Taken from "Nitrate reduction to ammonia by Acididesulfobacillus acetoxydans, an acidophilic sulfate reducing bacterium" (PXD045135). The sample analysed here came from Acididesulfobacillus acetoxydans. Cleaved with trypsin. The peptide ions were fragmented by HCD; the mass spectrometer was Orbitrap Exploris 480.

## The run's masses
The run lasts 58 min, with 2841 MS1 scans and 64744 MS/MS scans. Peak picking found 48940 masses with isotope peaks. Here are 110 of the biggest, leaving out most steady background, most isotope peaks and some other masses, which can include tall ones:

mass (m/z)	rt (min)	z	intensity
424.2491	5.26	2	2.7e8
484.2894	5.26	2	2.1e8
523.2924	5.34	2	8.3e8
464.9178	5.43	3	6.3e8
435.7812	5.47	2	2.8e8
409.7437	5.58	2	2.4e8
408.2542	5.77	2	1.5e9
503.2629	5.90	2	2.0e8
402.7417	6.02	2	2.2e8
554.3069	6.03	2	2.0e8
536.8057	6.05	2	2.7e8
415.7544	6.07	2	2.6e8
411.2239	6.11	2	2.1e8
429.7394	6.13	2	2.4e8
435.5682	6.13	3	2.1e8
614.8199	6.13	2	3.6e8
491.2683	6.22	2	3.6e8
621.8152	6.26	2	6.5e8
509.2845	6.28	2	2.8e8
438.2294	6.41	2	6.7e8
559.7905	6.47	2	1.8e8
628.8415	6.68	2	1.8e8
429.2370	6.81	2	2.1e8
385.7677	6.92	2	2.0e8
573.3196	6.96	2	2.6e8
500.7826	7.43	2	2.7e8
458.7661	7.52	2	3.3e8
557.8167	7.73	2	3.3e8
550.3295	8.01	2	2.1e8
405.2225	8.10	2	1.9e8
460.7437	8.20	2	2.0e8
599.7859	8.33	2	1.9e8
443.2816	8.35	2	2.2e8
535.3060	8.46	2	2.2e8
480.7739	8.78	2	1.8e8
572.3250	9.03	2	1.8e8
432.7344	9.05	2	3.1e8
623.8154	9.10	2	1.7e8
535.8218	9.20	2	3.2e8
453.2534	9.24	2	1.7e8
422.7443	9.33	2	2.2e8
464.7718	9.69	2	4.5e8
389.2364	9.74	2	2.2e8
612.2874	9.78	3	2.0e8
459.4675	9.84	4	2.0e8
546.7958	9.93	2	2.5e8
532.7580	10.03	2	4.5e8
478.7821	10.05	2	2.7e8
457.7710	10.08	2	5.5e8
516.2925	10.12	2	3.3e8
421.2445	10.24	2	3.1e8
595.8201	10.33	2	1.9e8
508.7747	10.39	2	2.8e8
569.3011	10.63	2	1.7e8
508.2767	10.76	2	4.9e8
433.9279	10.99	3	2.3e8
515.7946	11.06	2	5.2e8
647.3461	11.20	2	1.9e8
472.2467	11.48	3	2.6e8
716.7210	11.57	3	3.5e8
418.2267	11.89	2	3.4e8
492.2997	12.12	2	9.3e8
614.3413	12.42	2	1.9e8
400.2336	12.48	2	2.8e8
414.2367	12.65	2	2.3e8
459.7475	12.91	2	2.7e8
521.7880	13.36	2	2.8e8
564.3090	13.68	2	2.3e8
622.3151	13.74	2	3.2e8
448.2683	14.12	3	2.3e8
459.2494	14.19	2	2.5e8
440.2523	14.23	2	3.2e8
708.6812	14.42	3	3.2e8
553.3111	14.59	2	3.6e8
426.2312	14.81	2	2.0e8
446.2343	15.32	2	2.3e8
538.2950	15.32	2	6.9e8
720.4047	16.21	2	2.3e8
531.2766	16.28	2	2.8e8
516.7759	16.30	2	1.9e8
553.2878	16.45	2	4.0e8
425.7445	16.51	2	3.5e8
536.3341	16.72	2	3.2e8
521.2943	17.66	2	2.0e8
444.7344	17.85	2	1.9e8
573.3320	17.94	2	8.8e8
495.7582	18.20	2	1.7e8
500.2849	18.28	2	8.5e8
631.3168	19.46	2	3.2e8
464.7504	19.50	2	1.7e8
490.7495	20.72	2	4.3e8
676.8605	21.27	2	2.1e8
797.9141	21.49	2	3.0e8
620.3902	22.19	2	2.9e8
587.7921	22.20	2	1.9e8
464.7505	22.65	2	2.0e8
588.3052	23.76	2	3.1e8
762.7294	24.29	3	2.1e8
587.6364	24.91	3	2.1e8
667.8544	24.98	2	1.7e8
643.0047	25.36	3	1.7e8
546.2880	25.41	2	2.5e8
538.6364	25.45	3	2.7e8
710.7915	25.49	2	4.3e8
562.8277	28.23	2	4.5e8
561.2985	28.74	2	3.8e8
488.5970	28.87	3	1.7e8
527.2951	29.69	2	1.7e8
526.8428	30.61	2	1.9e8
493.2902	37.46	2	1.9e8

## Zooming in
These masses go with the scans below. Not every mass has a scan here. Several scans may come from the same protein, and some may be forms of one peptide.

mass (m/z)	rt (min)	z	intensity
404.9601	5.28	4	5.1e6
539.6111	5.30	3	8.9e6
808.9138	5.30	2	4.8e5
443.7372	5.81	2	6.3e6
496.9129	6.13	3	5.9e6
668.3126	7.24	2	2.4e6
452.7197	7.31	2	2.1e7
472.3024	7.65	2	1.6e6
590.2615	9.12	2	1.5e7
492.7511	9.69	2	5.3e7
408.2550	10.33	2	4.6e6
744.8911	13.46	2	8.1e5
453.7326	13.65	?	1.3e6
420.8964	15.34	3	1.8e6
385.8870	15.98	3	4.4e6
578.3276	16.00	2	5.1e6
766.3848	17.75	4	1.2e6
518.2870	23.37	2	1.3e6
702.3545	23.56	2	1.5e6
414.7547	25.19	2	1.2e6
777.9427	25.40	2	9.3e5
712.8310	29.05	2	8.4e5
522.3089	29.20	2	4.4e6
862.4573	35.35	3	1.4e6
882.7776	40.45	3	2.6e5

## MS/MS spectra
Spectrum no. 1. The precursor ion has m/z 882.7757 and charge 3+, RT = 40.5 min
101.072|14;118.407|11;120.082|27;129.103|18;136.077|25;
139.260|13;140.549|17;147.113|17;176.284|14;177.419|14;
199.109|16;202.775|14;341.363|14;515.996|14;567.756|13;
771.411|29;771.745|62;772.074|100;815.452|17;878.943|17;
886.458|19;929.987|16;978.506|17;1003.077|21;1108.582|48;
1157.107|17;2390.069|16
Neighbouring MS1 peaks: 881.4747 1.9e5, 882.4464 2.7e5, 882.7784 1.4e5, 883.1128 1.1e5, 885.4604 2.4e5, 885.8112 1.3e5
Annotated peaks: none
Likeliest peptide: no confident match

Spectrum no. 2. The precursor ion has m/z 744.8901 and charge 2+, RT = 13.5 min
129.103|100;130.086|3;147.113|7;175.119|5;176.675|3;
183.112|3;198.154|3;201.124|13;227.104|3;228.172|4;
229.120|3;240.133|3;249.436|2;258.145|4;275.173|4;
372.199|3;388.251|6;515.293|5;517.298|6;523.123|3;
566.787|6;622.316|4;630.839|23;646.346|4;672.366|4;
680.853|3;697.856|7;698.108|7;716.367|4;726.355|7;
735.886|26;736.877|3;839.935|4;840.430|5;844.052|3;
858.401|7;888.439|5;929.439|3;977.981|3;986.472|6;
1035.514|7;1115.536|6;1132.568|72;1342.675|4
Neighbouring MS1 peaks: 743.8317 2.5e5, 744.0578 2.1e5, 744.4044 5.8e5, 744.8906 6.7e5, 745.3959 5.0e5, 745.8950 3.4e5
Annotated peaks:
y1 +K	147.113
y2 +Q	275.173
y3 +L	388.251
y4 +E	517.298
y5 +E	646.346
y7 +NQ	888.439
y8 +F	1035.514
y9 +P	1132.568
y9(2+)	566.787
y10(2+) +K	630.839
b2 +EV	229.120
b11	1342.675
y1-18	129.103
y1-17	130.086
y2-17	258.145
y9-17	1115.536
y10-17(2+)	622.316
a2	201.124
precursor-18(2+)	735.886
internal-VK	228.172
Likeliest peptide: EVKPFNQEELQK
Match confidence: 99%
Protein: Integrase (DEACI_0319, A0A8S0WQ76)

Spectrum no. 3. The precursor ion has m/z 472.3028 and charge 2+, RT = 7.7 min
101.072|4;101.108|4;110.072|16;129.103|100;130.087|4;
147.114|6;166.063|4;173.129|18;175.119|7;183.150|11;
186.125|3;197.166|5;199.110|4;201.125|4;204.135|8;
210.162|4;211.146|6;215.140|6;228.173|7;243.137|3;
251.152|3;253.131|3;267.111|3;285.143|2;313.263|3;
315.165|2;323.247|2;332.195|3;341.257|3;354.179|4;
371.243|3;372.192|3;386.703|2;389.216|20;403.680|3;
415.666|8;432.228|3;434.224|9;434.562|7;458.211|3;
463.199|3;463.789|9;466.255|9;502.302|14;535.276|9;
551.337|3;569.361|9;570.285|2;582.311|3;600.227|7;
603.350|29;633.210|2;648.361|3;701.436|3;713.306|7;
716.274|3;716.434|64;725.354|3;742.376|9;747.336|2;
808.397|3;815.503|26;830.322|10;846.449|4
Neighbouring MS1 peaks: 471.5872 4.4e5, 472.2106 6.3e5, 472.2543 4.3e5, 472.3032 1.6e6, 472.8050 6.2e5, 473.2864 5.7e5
Annotated peaks:
y1 +K	147.114
y2 +G	204.135
y3 +Q	332.195
y4 +G	389.216
y5 +I	502.302
y6 +T	603.350
y7 +I	716.434
y8 +V	815.503
b2 +KV	228.173
b3 +I	341.257
y1-18	129.103
y1-17	130.087
y2-18	186.125
y3-17	315.165
y4-17	372.192
b2-18	210.162
b2-17	211.146
b3-18	323.247
a1	101.108
a3	313.263
precursor-17(2+)	463.789
Imm-Q	101.072
Likeliest peptide: KVITIGQGK
Match confidence: 99%
Protein: Histidine ammonia-lyase (hutH, A0A8S0WEK6)

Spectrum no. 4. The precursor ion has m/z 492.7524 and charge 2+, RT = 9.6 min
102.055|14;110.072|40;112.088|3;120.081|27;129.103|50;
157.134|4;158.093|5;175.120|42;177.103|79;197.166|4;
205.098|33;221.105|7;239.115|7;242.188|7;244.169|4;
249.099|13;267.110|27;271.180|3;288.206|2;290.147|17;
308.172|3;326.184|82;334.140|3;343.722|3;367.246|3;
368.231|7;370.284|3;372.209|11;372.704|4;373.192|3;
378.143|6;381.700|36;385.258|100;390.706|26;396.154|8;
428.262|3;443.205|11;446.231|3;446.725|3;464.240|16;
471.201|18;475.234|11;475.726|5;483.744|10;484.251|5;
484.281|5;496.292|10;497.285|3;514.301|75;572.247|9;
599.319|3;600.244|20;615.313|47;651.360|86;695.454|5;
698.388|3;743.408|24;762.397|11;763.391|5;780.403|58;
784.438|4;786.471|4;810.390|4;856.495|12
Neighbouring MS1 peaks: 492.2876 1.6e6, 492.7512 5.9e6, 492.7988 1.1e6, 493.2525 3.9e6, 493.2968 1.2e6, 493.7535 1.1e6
Annotated peaks:
y1 +R	175.120
y2 +L	288.206
y3 +P	385.258
y4 +E	514.301
y5 +H	651.360
y5(2+)	326.184
y6 +E	780.403
y6(2+)	390.706
y7(2+) +F	464.240
b2 +GF	205.098
b3 +E	334.140
b4 +H	471.201
b5 +E	600.244
b7 +PL	810.390
y1-17	158.093
y2-17	271.180
y3-18	367.246
y3-17	368.231
y4-18	496.292
y6-18	762.397
y6-18(2+)	381.700
a2	177.103
a4	443.205
a5	572.247
precursor-18(2+)	483.744
internal-EH-28	239.115
internal-EH-18	249.099
internal-EH	267.110
internal-EHE-18	378.143
internal-EHE	396.154
Imm-E	102.055
Imm-H	110.072
Imm-R-17	112.088
Imm-F	120.081
Likeliest peptide: GFEHEPLR
Match confidence: 99%
Protein: a variant or close relative of CxxC-x17-CxxC domain protein (DEACI_1344, A0A8S0XBB4)

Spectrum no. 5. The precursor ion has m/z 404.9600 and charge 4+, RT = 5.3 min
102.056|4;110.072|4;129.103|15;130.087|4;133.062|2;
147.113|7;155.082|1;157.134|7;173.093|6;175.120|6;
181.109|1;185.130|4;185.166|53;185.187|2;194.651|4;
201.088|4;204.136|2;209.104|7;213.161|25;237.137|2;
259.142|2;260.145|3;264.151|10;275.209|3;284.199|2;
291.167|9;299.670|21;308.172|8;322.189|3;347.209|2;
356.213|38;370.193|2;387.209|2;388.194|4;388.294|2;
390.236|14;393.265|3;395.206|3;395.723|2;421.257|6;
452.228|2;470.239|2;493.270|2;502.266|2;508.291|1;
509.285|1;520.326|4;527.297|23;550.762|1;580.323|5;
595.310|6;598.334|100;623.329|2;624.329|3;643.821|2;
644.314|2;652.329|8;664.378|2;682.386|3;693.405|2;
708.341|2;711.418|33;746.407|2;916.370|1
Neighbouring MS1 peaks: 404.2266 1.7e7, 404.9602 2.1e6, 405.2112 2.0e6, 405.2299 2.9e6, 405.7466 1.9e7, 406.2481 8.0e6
Annotated peaks:
y1 +K	147.113
y2 +K	275.209
y3 +I	388.294
y3(2+)	194.651
y6 +NED	746.407
y10(2+)	595.310
y11(2+) +N	652.329
b2 +LA	185.130
y1-18	129.103
y1-17	130.087
y5-17(2+)	308.172
y8-18(2+)	493.270
y11-17(2+)	643.821
y12-17(2+)	708.341
a2	157.134
Imm-E	102.056
Likeliest peptide: LAENGEEKNEDIKK
Match confidence: 90%
Protein: Endonuclease, Uma2 (Restriction endonuclease fold) (DEACI_0121, A0A8S0Y1I0)
Apparently also in the isolation window: VLAHVSGK (2+), giving y2 204.136, b2 213.161, b3 284.199, y3 291.167, y4 390.236, b4 421.257, b5 520.326, y5 527.297, y6 598.334, b7 664.378, y7 711.418

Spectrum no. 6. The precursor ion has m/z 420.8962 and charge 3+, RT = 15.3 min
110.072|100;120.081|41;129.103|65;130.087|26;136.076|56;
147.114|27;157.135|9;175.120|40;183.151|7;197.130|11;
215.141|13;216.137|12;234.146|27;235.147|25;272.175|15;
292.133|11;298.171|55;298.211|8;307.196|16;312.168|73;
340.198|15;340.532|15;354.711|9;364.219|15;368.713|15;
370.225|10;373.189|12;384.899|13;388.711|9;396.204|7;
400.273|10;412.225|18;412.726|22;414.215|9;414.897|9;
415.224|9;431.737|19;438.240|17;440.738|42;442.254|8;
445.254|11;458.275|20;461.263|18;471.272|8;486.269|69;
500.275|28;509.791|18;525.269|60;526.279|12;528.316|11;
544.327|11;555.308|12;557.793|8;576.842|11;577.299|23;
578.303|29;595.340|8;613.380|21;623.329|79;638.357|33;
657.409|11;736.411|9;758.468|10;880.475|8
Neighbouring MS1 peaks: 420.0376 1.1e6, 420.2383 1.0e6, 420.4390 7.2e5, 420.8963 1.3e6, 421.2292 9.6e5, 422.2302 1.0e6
Annotated peaks:
y1 +K	147.114
y2 +S	234.146
y4 +GF	438.240
y5 +S	525.269
y6 +L	638.357
b3 +DRT	373.189
b4 +L	486.269
b5 +H	623.329
b5(2+)	312.168
b6 +L	736.411
b6(2+)	368.713
b7(2+) +S	412.225
b8 +G	880.475
b8(2+)	440.738
b10(2+) +FS	557.793
y1-18	129.103
y1-17	130.087
y2-18	216.137
b8-18(2+)	431.737
a4	458.275
precursor-18(3+)	414.897
precursor-17(3+)	415.224
internal-TL-18	197.130
internal-TL	215.141
internal-SGF	292.133
Imm-H	110.072
Imm-F	120.081
Likeliest peptide: DRTLHLSGFSK
Match confidence: 99%
Protein: Aminotransferase (DEACI_1965, A0A8S0VXT4)

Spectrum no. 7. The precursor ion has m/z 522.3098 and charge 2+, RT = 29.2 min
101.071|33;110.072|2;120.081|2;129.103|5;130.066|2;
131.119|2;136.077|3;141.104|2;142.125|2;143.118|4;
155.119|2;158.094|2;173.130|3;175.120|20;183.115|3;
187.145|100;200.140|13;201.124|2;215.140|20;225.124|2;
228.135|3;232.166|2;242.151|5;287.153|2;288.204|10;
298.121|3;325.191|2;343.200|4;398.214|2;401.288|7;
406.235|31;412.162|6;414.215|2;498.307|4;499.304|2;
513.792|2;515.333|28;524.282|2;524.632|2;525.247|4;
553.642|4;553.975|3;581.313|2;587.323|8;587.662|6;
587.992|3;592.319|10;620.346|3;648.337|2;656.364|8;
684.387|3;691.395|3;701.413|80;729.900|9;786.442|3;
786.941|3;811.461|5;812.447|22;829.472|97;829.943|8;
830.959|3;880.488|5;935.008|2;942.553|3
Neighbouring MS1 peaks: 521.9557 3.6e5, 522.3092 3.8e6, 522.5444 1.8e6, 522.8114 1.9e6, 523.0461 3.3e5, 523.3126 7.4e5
Annotated peaks:
y1 +R	175.120
y2 +I	288.204
y3 +L	401.288
y4 +N	515.333
y5 +W	701.413
y6 +Q	829.472
y7 +L	942.553
b2 +TL	215.140
b3 +Q	343.200
y1-17	158.094
y4-17	498.307
y5-17	684.387
y6-17	812.447
b3-18	325.191
a2	187.145
precursor-17(2+)	513.792
internal-NL-28	200.140
internal-NL	228.135
internal-LQ	242.151
internal-WNL	414.215
Imm-Q	101.071
Likeliest peptide: TLQWNLIR
Match confidence: 99%
Protein: Histidine ammonia-lyase (hutH, A0A8S0WEK6)

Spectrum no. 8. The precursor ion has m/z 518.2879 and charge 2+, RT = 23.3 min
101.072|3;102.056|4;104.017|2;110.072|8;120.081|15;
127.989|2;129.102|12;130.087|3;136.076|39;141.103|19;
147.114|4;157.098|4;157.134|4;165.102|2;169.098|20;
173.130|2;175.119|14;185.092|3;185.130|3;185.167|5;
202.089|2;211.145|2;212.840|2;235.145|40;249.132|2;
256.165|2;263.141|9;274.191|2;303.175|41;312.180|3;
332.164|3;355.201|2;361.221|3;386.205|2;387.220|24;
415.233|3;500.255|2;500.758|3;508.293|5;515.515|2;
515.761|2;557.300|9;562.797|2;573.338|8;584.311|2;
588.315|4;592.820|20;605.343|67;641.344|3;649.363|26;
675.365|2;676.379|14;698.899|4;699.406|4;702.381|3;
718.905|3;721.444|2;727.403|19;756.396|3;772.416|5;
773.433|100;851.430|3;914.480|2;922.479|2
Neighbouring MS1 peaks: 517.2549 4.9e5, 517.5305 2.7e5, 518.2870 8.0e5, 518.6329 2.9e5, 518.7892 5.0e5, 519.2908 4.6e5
Annotated peaks:
y1 +R	175.119
y2 +V	274.191
y3 +S	361.221
y4 +F	508.293
y5 +P	605.343
y5(2+)	303.175
y6 +A	676.379
y7 +P	773.433
y7(2+)	387.220
b2 +VY	263.141
y5-17	588.315
a2	235.145
internal-PA-28	141.103
internal-PA	169.098
internal-YPA	332.164
internal-PAPFS	500.255
Imm-F	120.081
Imm-Y	136.076
Likeliest peptide: VYPAPFSVR
Match confidence: 99%
Protein: Endonuclease, Uma2 (Restriction endonuclease fold) (DEACI_0121, A0A8S0Y1I0)

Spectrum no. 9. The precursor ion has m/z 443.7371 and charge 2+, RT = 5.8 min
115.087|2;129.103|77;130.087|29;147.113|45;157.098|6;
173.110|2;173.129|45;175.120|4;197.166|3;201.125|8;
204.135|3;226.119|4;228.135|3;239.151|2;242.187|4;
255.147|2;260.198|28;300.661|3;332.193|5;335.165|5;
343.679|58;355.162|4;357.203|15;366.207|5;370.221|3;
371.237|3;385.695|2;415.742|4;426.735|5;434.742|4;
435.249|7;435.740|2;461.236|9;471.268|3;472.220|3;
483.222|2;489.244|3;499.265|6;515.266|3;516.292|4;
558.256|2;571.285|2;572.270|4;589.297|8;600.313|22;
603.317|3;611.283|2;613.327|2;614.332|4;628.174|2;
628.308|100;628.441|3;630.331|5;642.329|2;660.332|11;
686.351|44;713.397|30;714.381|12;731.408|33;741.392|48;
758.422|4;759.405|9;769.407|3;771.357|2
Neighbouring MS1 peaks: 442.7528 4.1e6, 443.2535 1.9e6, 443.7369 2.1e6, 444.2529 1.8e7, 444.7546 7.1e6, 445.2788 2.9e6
Annotated peaks:
y1 +K	147.113
y2 +G	204.135
y3 +Q	332.193
y4 +E	461.236
y5 +Q	589.297
y6 +P	686.351
y6(2+)	343.679
b2 +SL	201.125
y1-18	129.103
y1-17	130.087
y5-18	571.285
y5-17	572.270
y6-17(2+)	335.165
a2	173.129
internal-PQE	355.162
internal-PQEQ	483.222
Likeliest peptide: SLPQEQGK
Match confidence: 99%
Protein: Endonuclease, Uma2 (Restriction endonuclease fold) (DEACI_0121, A0A8S0Y1I0)
Apparently also in the isolation window: GVGREELK (2+), giving b2 157.098, y2 260.198, b4 370.221, b5 499.265, b6 628.308, y6 731.408, b7 741.392

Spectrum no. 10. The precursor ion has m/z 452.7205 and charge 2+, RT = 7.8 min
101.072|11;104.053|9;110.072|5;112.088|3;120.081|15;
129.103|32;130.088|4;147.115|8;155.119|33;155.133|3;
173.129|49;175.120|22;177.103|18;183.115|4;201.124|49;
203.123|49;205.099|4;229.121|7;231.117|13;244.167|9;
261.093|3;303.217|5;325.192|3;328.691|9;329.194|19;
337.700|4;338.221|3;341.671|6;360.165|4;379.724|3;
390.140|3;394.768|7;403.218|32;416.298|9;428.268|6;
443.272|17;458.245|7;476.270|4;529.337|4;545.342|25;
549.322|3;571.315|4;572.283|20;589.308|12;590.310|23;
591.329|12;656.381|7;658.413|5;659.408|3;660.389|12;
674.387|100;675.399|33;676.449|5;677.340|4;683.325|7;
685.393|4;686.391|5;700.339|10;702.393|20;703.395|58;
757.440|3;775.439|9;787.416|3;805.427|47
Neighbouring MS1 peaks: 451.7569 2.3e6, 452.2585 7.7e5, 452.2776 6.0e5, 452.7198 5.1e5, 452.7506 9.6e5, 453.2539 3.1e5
Annotated peaks:
y1 +R	175.120
y3 +PG	329.194
y5 +NE	572.283
y6 +Q	700.339
b2 +GF	205.099
y6-18(2+)	341.671
a2	177.103
Imm-Q	101.072
Imm-R-17	112.088
Imm-F	120.081
Likeliest peptide: GFQNEPGR
Match confidence: 90%
Protein: CxxC-x17-CxxC domain protein (DEACI_1344, A0A8S0XBB4)
Apparently also in the isolation window: VMEELKR (2+), giving b2 231.117, y2 303.217, y3 416.298, y4 545.342, y5 674.387, y6 805.427

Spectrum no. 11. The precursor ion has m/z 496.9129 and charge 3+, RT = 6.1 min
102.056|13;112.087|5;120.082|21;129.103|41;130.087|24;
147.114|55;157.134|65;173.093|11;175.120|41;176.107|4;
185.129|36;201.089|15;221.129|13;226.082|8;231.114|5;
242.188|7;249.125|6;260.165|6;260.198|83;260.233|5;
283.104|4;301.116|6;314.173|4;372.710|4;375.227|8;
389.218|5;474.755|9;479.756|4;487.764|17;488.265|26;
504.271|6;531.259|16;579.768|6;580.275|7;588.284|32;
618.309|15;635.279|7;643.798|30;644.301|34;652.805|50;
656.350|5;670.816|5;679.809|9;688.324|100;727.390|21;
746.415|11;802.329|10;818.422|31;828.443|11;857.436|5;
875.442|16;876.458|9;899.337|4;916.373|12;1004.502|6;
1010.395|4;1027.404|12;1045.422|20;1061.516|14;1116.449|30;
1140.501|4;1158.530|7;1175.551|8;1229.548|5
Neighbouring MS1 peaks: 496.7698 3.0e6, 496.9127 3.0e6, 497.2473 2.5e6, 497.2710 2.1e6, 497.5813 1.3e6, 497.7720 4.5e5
Against scan 5, this peptide measures about 128.09 Da lighter. Recurring here: that scan's b2 and y1. Moved by the same mass, divided by the ion's charge: scan 5's y3 to 260.198 (y2 here), y6 to 618.309 (y5 here), y10(2+) to 531.259 (y9(2+) here), y11(2+) to 588.284 (y10(2+) here).
Annotated peaks:
y1 +K	147.114
y2 +I	260.198
y3 +D	375.227
y4 +E	504.271
y5 +N	618.309
y6 +K	746.415
y7 +E	875.442
y8 +E	1004.502
y9 +G	1061.516
y9(2+)	531.259
y10 +N	1175.551
y10(2+)	588.284
y11(2+) +E	652.805
y12(2+) +A	688.324
b2 +LA	185.129
b3 +E	314.173
b11	1229.548
y1-18	129.103
y1-17	130.087
y2-18	242.188
y7-18	857.436
y10-17	1158.530
y10-17(2+)	579.768
y11-18(2+)	643.798
y11-17(2+)	644.301
y12-17(2+)	679.809
a2	157.134
internal-AE-28	173.093
internal-AE	201.089
internal-ENG-18	283.104
internal-ENG	301.116
Imm-E	102.056
y10-17(2+) M+1	580.275
Likeliest peptide: LAENGEEKNEDIK
Match confidence: 99%
Protein: Endonuclease, Uma2 (Restriction endonuclease fold) (DEACI_0121, A0A8S0Y1I0)

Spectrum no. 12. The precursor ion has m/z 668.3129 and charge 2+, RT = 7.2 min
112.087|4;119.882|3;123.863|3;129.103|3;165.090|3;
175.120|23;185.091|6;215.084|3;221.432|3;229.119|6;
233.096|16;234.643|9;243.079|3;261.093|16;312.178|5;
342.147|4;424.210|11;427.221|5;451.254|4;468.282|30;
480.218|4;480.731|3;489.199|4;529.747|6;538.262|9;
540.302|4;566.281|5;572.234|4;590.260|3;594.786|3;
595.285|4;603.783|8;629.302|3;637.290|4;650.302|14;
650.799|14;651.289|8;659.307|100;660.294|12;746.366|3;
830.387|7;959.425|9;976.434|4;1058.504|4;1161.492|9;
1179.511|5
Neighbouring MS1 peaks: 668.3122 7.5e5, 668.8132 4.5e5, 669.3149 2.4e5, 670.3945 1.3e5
Annotated peaks:
y1 +R	175.120
y3 +HR	468.282
y5 +YD	746.366
y6(2+) +T	424.210
y8(2+) +VE	538.262
y9(2+) +M	603.783
b2 +EM	261.093
b4 +VE	489.199
b5 +T	590.260
b9	1161.492
y3-17	451.254
y4-17	566.281
y6-17	830.387
y7-17	959.425
y7-17(2+)	480.218
y8-17	1058.504
y8-17(2+)	529.747
y9-18(2+)	594.786
y9-17(2+)	595.285
b2-18	243.079
b3-18	342.147
b5-18	572.234
a2	233.096
precursor-18(2+)	659.307
internal-VE	229.119
Imm-R-17	112.087
Likeliest peptide: EMVETYDHRR
Match confidence: 99%
Protein: Aminotransferase (DEACI_1965, A0A8S0VXT4)

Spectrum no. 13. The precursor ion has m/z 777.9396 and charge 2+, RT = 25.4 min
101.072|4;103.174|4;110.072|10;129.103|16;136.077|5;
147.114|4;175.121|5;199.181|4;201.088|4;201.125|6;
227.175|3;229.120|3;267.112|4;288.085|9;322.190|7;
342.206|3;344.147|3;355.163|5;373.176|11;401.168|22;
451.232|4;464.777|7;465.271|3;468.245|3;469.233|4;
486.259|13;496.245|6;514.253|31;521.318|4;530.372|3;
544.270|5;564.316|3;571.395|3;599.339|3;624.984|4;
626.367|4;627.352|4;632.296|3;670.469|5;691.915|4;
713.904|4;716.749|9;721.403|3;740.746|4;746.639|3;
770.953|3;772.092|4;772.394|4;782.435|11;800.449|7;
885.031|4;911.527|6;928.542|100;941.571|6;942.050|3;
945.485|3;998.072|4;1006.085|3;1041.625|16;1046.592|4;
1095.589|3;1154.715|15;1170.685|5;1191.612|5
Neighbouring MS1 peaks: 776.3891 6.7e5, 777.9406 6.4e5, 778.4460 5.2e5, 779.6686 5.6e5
Annotated peaks:
y1 +K	147.114
y7	928.542
y7(2+)	464.777
y8 +I	1041.625
y8(2+)	521.318
y9 +L	1154.715
y11(2+) +DI	691.915
b3 +GDD	288.085
b4 +I	401.168
b5 +L	514.253
y1-18	129.103
b5-18	496.245
a4	373.176
a5	486.259
internal-IL-28	199.181
internal-DI-28	201.125
internal-IL	227.175
internal-DI	229.120
internal-DIL	342.206
internal-DDI	344.147
internal-PWDRVK	782.435
Likeliest peptide: GDDILIPWDRVKK
Match confidence: 99%
Protein: Sporulation protein, YlmC/YmxH (DEACI_0179, A0A8S0W563)
Apparently also in the isolation window: IAHEIVEKNKGTENVVLIGIR (3+), giving y1 175.121, b3 322.190, b4 451.232, b5 564.316, y5 571.395, y6 670.469, y11 1170.685

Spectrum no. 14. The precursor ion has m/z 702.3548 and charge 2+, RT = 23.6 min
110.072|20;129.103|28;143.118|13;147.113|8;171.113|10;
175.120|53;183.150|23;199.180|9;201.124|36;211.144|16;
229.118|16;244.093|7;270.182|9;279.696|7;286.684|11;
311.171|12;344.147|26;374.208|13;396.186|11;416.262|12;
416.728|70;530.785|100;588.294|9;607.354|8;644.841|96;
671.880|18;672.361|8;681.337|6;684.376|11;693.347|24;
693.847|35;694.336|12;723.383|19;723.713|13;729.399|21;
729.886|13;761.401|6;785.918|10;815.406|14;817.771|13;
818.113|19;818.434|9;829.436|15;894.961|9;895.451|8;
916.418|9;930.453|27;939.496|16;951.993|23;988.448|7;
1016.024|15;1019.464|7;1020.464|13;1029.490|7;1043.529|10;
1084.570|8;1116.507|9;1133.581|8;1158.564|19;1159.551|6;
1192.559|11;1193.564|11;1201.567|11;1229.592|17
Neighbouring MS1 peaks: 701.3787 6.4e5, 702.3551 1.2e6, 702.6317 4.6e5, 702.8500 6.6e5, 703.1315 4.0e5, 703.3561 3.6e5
Annotated peaks:
y1 +R	175.120
y4 +GAI	416.262
y7(2+) +MER	416.728
y9(2+) +LD	530.785
y10(2+) +D	588.294
y11(2+) +L	644.841
b2 +DL	229.118
b3 +D	344.147
b8	988.448
b10 +GA	1116.507
b11 +I	1229.592
y6-17	684.376
y8-17	930.453
y9-17	1043.529
y10-17	1158.564
a2	201.124
precursor-18(2+)	693.347
precursor-17(2+)	693.847
Likeliest peptide: DLDLDMERGAIR
Match confidence: 99%
Protein: Sporulation protein, YlmC/YmxH (DEACI_0179, A0A8S0W563)

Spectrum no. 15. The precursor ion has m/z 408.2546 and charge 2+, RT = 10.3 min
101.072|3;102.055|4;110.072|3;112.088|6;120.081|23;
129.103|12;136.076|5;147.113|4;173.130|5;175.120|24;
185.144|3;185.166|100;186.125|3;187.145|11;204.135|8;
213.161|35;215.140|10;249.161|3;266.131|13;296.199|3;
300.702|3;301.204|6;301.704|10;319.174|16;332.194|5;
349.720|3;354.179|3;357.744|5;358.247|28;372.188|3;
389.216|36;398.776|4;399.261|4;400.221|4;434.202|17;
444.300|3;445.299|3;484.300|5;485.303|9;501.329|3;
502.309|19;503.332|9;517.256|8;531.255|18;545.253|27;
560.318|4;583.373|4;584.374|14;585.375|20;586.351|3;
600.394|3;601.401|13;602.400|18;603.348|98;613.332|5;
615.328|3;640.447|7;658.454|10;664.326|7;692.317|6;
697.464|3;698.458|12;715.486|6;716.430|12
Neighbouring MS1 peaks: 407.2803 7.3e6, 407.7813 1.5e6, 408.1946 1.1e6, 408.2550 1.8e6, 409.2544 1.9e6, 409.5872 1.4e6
Compared with scan 3, the neutral mass is about 128.10 Da lighter. Shared peaks include that scan's y1, y2, y3, y4, y6 and y7. Shifted by that mass: scan 3's b3 to 213.161 (b2 here).
Annotated peaks:
y1 +K	147.113
y2 +G	204.135
y3 +Q	332.194
y4 +G	389.216
y6 +TI	603.348
y7 +I	716.430
b2 +VI	213.161
y1-18	129.103
y2-18	186.125
y4-17	372.188
b3-18	296.199
a2	185.166
internal-TIGQ	400.221
Imm-Q	101.072
Likeliest peptide: VITIGQGK
Match confidence: 99%
Protein: Histidine ammonia-lyase (hutH, A0A8S0WEK6)
Apparently also in the isolation window: MRAGEFPDGSR (3+), giving y1 175.120, y3 319.174, y4 434.202, y5 531.255, b5 545.253, b6 692.317

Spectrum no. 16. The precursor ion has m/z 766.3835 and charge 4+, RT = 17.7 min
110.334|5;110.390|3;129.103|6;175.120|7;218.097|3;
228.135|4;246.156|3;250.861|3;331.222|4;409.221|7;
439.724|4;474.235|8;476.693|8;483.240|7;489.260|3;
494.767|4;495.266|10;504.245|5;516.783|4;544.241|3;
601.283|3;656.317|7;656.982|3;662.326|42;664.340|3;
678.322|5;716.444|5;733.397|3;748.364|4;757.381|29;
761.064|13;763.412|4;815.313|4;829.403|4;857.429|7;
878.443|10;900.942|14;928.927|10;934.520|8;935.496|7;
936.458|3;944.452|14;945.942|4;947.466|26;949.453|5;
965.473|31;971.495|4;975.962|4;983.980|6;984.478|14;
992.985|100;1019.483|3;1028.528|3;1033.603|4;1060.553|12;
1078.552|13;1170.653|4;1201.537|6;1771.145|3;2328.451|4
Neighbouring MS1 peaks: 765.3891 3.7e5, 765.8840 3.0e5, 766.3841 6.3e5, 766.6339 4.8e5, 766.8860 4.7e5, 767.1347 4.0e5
Annotated peaks:
y7	716.444
y9 +SM	934.520
y11 +HV	1170.653
y16(2+)	857.429
y17(2+) +S	900.942
y18(2+) +S	944.452
y19(2+) +P	992.985
y19(3+)	662.326
y24(3+)	829.403
b4	409.221
b7 +PAS	664.340
b8 +V	763.412
b9 +D	878.443
b9(2+)	439.724
b10 +S	965.473
b10(2+)	483.240
b11 +I	1078.552
y1-18	129.103
y19-18(2+)	983.980
y19-17(2+)	984.478
b10-18	947.466
b10-18(2+)	474.235
b11-18	1060.553
Likeliest peptide: SLAHPASVDSIPSSGNQEDHVSMGTIAARK
Match confidence: 90%
Protein: Histidine ammonia-lyase (hutH, A0A8S0WEK6)

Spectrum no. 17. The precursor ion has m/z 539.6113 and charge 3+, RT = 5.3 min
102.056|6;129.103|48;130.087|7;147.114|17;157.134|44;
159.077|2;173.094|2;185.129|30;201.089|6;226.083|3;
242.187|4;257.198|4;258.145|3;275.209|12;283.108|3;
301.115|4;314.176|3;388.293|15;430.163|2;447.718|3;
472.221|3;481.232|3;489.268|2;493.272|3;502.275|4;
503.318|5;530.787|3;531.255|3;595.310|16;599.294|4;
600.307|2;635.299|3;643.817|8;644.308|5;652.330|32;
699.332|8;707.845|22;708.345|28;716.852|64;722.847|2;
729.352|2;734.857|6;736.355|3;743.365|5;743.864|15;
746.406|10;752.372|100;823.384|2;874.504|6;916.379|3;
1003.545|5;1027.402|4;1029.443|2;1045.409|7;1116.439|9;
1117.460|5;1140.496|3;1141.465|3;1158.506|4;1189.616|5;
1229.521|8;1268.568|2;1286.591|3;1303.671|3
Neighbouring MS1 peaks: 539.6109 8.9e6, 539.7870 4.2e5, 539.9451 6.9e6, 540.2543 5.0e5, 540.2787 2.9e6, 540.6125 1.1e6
Same neutral mass as scan 5, in a different charge state and at about the same time. Shared peaks include scan 5's b2, y1, y2, y3, y6, y10(2+) and y11(2+).
Annotated peaks:
y1 +K	147.114
y2 +K	275.209
y3 +I	388.293
y4 +D	503.318
y6 +NE	746.406
y7 +K	874.504
y8 +E	1003.545
y8(2+)	502.275
y10 +GE	1189.616
y10(2+)	595.310
y11(2+) +N	652.330
y12(2+) +E	716.852
y13(2+) +A	752.372
b2 +LA	185.129
b3 +E	314.176
b11	1229.521
y1-18	129.103
y1-17	130.087
y2-18	257.198
y8-18(2+)	493.272
y11-17(2+)	643.817
y12-18(2+)	707.845
y12-17(2+)	708.345
y13-18(2+)	743.365
y13-17(2+)	743.864
a2	157.134
internal-AE-28	173.094
internal-AE	201.089
internal-IK	242.187
internal-EK	258.145
internal-ENG-18	283.108
internal-ENG	301.115
Imm-E	102.056
Likeliest peptide: LAENGEEKNEDIKK
Match confidence: 99%
Protein: Endonuclease, Uma2 (Restriction endonuclease fold) (DEACI_0121, A0A8S0Y1I0)

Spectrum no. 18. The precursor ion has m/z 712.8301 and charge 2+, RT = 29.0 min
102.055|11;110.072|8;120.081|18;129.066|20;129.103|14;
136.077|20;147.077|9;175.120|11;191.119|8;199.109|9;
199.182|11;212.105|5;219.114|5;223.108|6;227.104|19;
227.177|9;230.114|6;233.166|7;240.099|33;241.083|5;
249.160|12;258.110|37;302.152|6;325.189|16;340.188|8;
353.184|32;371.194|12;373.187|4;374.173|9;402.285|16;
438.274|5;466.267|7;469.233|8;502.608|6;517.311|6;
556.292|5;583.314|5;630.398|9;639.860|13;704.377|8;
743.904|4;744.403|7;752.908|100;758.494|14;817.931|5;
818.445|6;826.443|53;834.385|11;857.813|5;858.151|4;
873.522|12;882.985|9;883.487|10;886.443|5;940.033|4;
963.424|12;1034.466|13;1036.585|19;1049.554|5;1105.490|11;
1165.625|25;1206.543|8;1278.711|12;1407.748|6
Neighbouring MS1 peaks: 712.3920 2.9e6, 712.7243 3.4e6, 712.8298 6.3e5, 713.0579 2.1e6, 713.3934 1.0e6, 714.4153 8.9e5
Annotated peaks:
y1 +R	175.120
y4 +YFA	556.292
y6 +YD	834.385
y7 +E	963.424
y8 +A	1034.466
y9 +A	1105.490
y10 +T	1206.543
b2 +AF	219.114
b3-18	302.152
b4-18	373.187
a2	191.119
Imm-E	102.055
Imm-F	120.081
Imm-Y	136.077
Likeliest peptide: AFTAAEYDYFAR
Match confidence: 99%
Protein: Aminodeoxyfutalosine synthase (mqnE, A0A8S0XBF4)
Apparently also in the isolation window: EQIIFPEIEYDKIDKVR (3+), giving b2 258.110, b3 371.194, y3 402.285, y4 517.311, y5 630.398, y6 758.494, y7 873.522, y8 1036.585, y9 1165.625, y10 1278.711, y11 1407.748

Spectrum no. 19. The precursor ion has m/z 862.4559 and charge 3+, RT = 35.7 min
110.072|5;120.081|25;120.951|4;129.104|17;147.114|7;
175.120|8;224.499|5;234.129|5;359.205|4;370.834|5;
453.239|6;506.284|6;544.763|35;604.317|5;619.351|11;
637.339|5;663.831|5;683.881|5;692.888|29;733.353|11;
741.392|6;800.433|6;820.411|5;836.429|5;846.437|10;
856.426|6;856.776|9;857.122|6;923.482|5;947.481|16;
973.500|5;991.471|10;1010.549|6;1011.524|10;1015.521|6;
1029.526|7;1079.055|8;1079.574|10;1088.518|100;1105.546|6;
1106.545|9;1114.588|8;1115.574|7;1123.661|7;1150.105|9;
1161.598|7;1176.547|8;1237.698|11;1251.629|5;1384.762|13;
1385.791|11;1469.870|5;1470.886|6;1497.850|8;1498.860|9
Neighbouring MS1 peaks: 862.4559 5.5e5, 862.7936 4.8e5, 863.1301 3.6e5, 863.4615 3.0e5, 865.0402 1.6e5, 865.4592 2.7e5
Annotated peaks:
y1 +R	175.120
y3 +SP	359.205
y10	991.471
y11 +P	1088.518
y11(2+)	544.763
b10	1123.661
b11 +N	1237.698
b11(2+)	619.351
b12 +F	1384.762
b12(2+)	692.888
b13 +I	1497.850
b12-18(2+)	683.881
precursor-17(3+)	856.776
Imm-F	120.081
b13 M+1	1498.860
Likeliest peptide: ILQELREAGLNFIPGGGAENFSPR
Match confidence: 90%
Protein: Aminodeoxyfutalosine synthase (mqnE, A0A8S0XBF4)

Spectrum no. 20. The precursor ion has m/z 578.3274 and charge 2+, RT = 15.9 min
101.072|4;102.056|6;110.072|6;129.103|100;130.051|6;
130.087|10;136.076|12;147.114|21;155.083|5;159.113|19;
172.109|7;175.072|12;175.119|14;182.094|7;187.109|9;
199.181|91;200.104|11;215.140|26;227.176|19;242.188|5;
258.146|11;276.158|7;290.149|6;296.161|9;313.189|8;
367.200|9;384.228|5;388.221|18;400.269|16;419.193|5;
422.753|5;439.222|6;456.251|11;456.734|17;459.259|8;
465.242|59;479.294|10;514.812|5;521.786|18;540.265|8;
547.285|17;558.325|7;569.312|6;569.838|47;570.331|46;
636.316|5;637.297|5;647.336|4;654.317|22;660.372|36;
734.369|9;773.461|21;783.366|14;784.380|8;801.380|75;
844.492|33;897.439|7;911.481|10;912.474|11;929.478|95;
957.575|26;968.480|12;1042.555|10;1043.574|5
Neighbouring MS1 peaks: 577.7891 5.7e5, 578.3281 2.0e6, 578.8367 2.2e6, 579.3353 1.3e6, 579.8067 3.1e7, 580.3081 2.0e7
Annotated peaks:
y1 +K	147.114
y2 +E	276.158
y3 +Y	439.222
y4 +T	540.265
y5 +N	654.317
y6 +F	801.380
y7 +K	929.478
y7(2+)	465.242
y8 +I	1042.555
y8(2+)	521.786
b2 +LI	227.176
y1-18	129.103
y1-17	130.087
y2-18	258.146
y6-18	783.366
y7-17(2+)	456.734
a2	199.181
internal-IK	242.188
Imm-E	102.056
Imm-Y	136.076
Likeliest peptide: LIKFNTYEK
Match confidence: 99%
Protein: Endonuclease, Uma2 (Restriction endonuclease fold) (DEACI_0121, A0A8S0Y1I0)
Apparently also in the isolation window: SVAYSIEETR (2+), giving y1 175.119, b2 187.109, y5 647.336, y6 734.369, y7 897.439, y8 968.480

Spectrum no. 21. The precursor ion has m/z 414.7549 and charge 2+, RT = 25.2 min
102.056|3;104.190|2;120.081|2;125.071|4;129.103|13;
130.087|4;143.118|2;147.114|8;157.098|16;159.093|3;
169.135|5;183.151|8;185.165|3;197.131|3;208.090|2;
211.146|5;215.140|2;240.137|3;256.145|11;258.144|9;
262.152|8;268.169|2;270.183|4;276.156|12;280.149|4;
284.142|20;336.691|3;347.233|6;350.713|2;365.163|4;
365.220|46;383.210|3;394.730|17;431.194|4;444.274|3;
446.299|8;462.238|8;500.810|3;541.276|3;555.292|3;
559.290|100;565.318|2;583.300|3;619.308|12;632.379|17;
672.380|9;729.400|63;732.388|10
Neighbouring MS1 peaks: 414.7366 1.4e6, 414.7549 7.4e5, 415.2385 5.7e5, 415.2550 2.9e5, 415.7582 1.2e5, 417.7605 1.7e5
Annotated peaks:
y1 +K	147.114
y3 +SL	347.233
y4 +V	446.299
y5 +W	632.379
y6(2+) +P	365.220
b2 +VP	197.131
b3 +W	383.210
y1-18	129.103
y1-17	130.087
y4-17(2+)	215.140
a2	169.135
Imm-W	159.093
Likeliest peptide: VPWVSLK
Match confidence: 99%
Protein: Aminodeoxyfutalosine synthase (mqnE, A0A8S0XBF4)
Apparently also in the isolation window: VGLPWEK (2+), giving b2 157.098, b3 270.183, y2 276.156, y3 462.238, y4 559.290, y5 672.380, y6 729.400

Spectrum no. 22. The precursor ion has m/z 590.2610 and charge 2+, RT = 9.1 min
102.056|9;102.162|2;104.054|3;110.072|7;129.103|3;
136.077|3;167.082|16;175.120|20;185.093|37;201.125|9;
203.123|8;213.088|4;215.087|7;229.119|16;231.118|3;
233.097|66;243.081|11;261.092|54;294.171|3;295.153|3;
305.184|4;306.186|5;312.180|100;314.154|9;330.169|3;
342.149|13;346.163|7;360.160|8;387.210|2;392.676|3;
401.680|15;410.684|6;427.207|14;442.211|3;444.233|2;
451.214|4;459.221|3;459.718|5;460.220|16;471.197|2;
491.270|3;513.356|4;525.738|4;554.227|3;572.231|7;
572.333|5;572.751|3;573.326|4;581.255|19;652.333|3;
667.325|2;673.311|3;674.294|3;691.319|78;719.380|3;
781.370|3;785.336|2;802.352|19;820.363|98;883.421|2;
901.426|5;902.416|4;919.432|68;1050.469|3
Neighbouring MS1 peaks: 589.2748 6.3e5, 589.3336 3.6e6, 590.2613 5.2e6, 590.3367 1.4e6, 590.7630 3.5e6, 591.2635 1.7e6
Relative to scan 12, the neutral mass is about 156.10 Da lighter. Shared peaks include that scan's b2 and y1. Shifted by that mass, divided by the ion's charge: that scan's y3 to 312.180 (y2 here), y6(2+) to 346.163 (y5(2+) here), y8(2+) to 460.220 (y7(2+) here), y9(2+) to 525.738 (y8(2+) here).
Annotated peaks:
y1 +R	175.120
y2 +H	312.180
y3 +D	427.207
y5 +TY	691.319
y5(2+)	346.163
y6 +E	820.363
y6(2+)	410.684
y7 +V	919.432
y7(2+)	460.220
y8 +M	1050.469
y8(2+)	525.738
b2 +EM	261.092
b3 +V	360.160
y2-18	294.171
y2-17	295.153
y5-18	673.311
y5-17	674.294
y6-18	802.352
y6-18(2+)	401.680
y7-18	901.426
y7-18(2+)	451.214
b2-18	243.081
b3-18	342.149
b4-18	471.197
a1	102.056
a2	233.097
precursor-18(2+)	581.255
internal-VE-28	201.125
internal-MV-28	203.123
internal-VE	229.119
internal-MV	231.118
internal-VET	330.169
Imm-M	104.054
Imm-H	110.072
Imm-Y	136.077
Likeliest peptide: EMVETYDHR
Match confidence: 99%
Protein: Aminotransferase (DEACI_1965, A0A8S0VXT4)

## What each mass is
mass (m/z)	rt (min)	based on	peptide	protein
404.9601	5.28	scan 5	LAENGEEKNEDIKK	Endonuclease, Uma2 (Restriction endonuclease fold) (A0A8S0Y1I0)
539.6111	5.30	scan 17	LAENGEEKNEDIKK	Endonuclease, Uma2 (Restriction endonuclease fold) (A0A8S0Y1I0)
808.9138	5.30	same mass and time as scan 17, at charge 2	LAENGEEKNEDIKK	Endonuclease, Uma2 (Restriction endonuclease fold) (A0A8S0Y1I0)
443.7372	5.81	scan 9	SLPQEQGK	Endonuclease, Uma2 (Restriction endonuclease fold) (A0A8S0Y1I0)
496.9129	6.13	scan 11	LAENGEEKNEDIK	Endonuclease, Uma2 (Restriction endonuclease fold) (A0A8S0Y1I0)
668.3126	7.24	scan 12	EMVETYDHRR	Aminotransferase (A0A8S0VXT4)
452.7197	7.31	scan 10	GFQNEPGR	CxxC-x17-CxxC domain protein (A0A8S0XBB4)
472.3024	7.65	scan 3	KVITIGQGK	hutH
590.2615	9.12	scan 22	EMVETYDHR	Aminotransferase (A0A8S0VXT4)
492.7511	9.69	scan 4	GFEHEPLR	a variant or close relative of CxxC-x17-CxxC domain protein (A0A8S0XBB4)
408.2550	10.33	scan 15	VITIGQGK	hutH
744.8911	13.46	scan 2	EVKPFNQEELQK	Integrase (A0A8S0WQ76)
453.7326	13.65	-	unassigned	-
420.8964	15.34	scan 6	DRTLHLSGFSK	Aminotransferase (A0A8S0VXT4)
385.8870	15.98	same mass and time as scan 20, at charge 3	LIKFNTYEK	Endonuclease, Uma2 (Restriction endonuclease fold) (A0A8S0Y1I0)
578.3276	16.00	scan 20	LIKFNTYEK	Endonuclease, Uma2 (Restriction endonuclease fold) (A0A8S0Y1I0)
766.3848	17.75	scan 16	SLAHPASVDSIPSSGNQEDHVSMGTIAARK	hutH
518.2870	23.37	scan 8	VYPAPFSVR	Endonuclease, Uma2 (Restriction endonuclease fold) (A0A8S0Y1I0)
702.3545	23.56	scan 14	DLDLDMERGAIR	Sporulation protein, YlmC/YmxH (A0A8S0W563)
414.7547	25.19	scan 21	VPWVSLK	mqnE
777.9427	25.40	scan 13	GDDILIPWDRVKK	Sporulation protein, YlmC/YmxH (A0A8S0W563)
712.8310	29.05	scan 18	AFTAAEYDYFAR	mqnE
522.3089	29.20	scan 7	TLQWNLIR	hutH
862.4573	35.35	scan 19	ILQELREAGLNFIPGGGAENFSPR	mqnE
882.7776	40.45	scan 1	unassigned	-

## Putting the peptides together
- Scans 3, 7, 15 and 16: 4 peptides of Histidine ammonia-lyase (hutH, A0A8S0WEK6). These scans cover residues 7-15, 80-87 and 402-431 of its 520 residues.
- Scans 4 and 10: 2 peptides of CxxC-x17-CxxC domain protein (DEACI_1344, A0A8S0XBB4) or of its close relatives.
- Scans 5, 8, 9, 11, 17 and 20: 5 peptides of Endonuclease, Uma2 (Restriction endonuclease fold) (DEACI_0121, A0A8S0Y1I0). These scans cover residues 2-9, 63-85 and 126-134 of its 192 residues.
- Scans 6, 12 and 22: 3 peptides of Aminotransferase (DEACI_1965, A0A8S0VXT4). These scans cover residues 224-234 and 288-297 of its 386 residues.
- Scans 13 and 14: 2 peptides of Sporulation protein, YlmC/YmxH (DEACI_0179, A0A8S0W563). These scans cover residues 25-36 and 55-67 of its 91 residues.
- Scans 18, 19 and 21: 3 peptides of Aminodeoxyfutalosine synthase (mqnE, A0A8S0XBF4). These scans cover residues 135-153 and 162-185 of its 362 residues.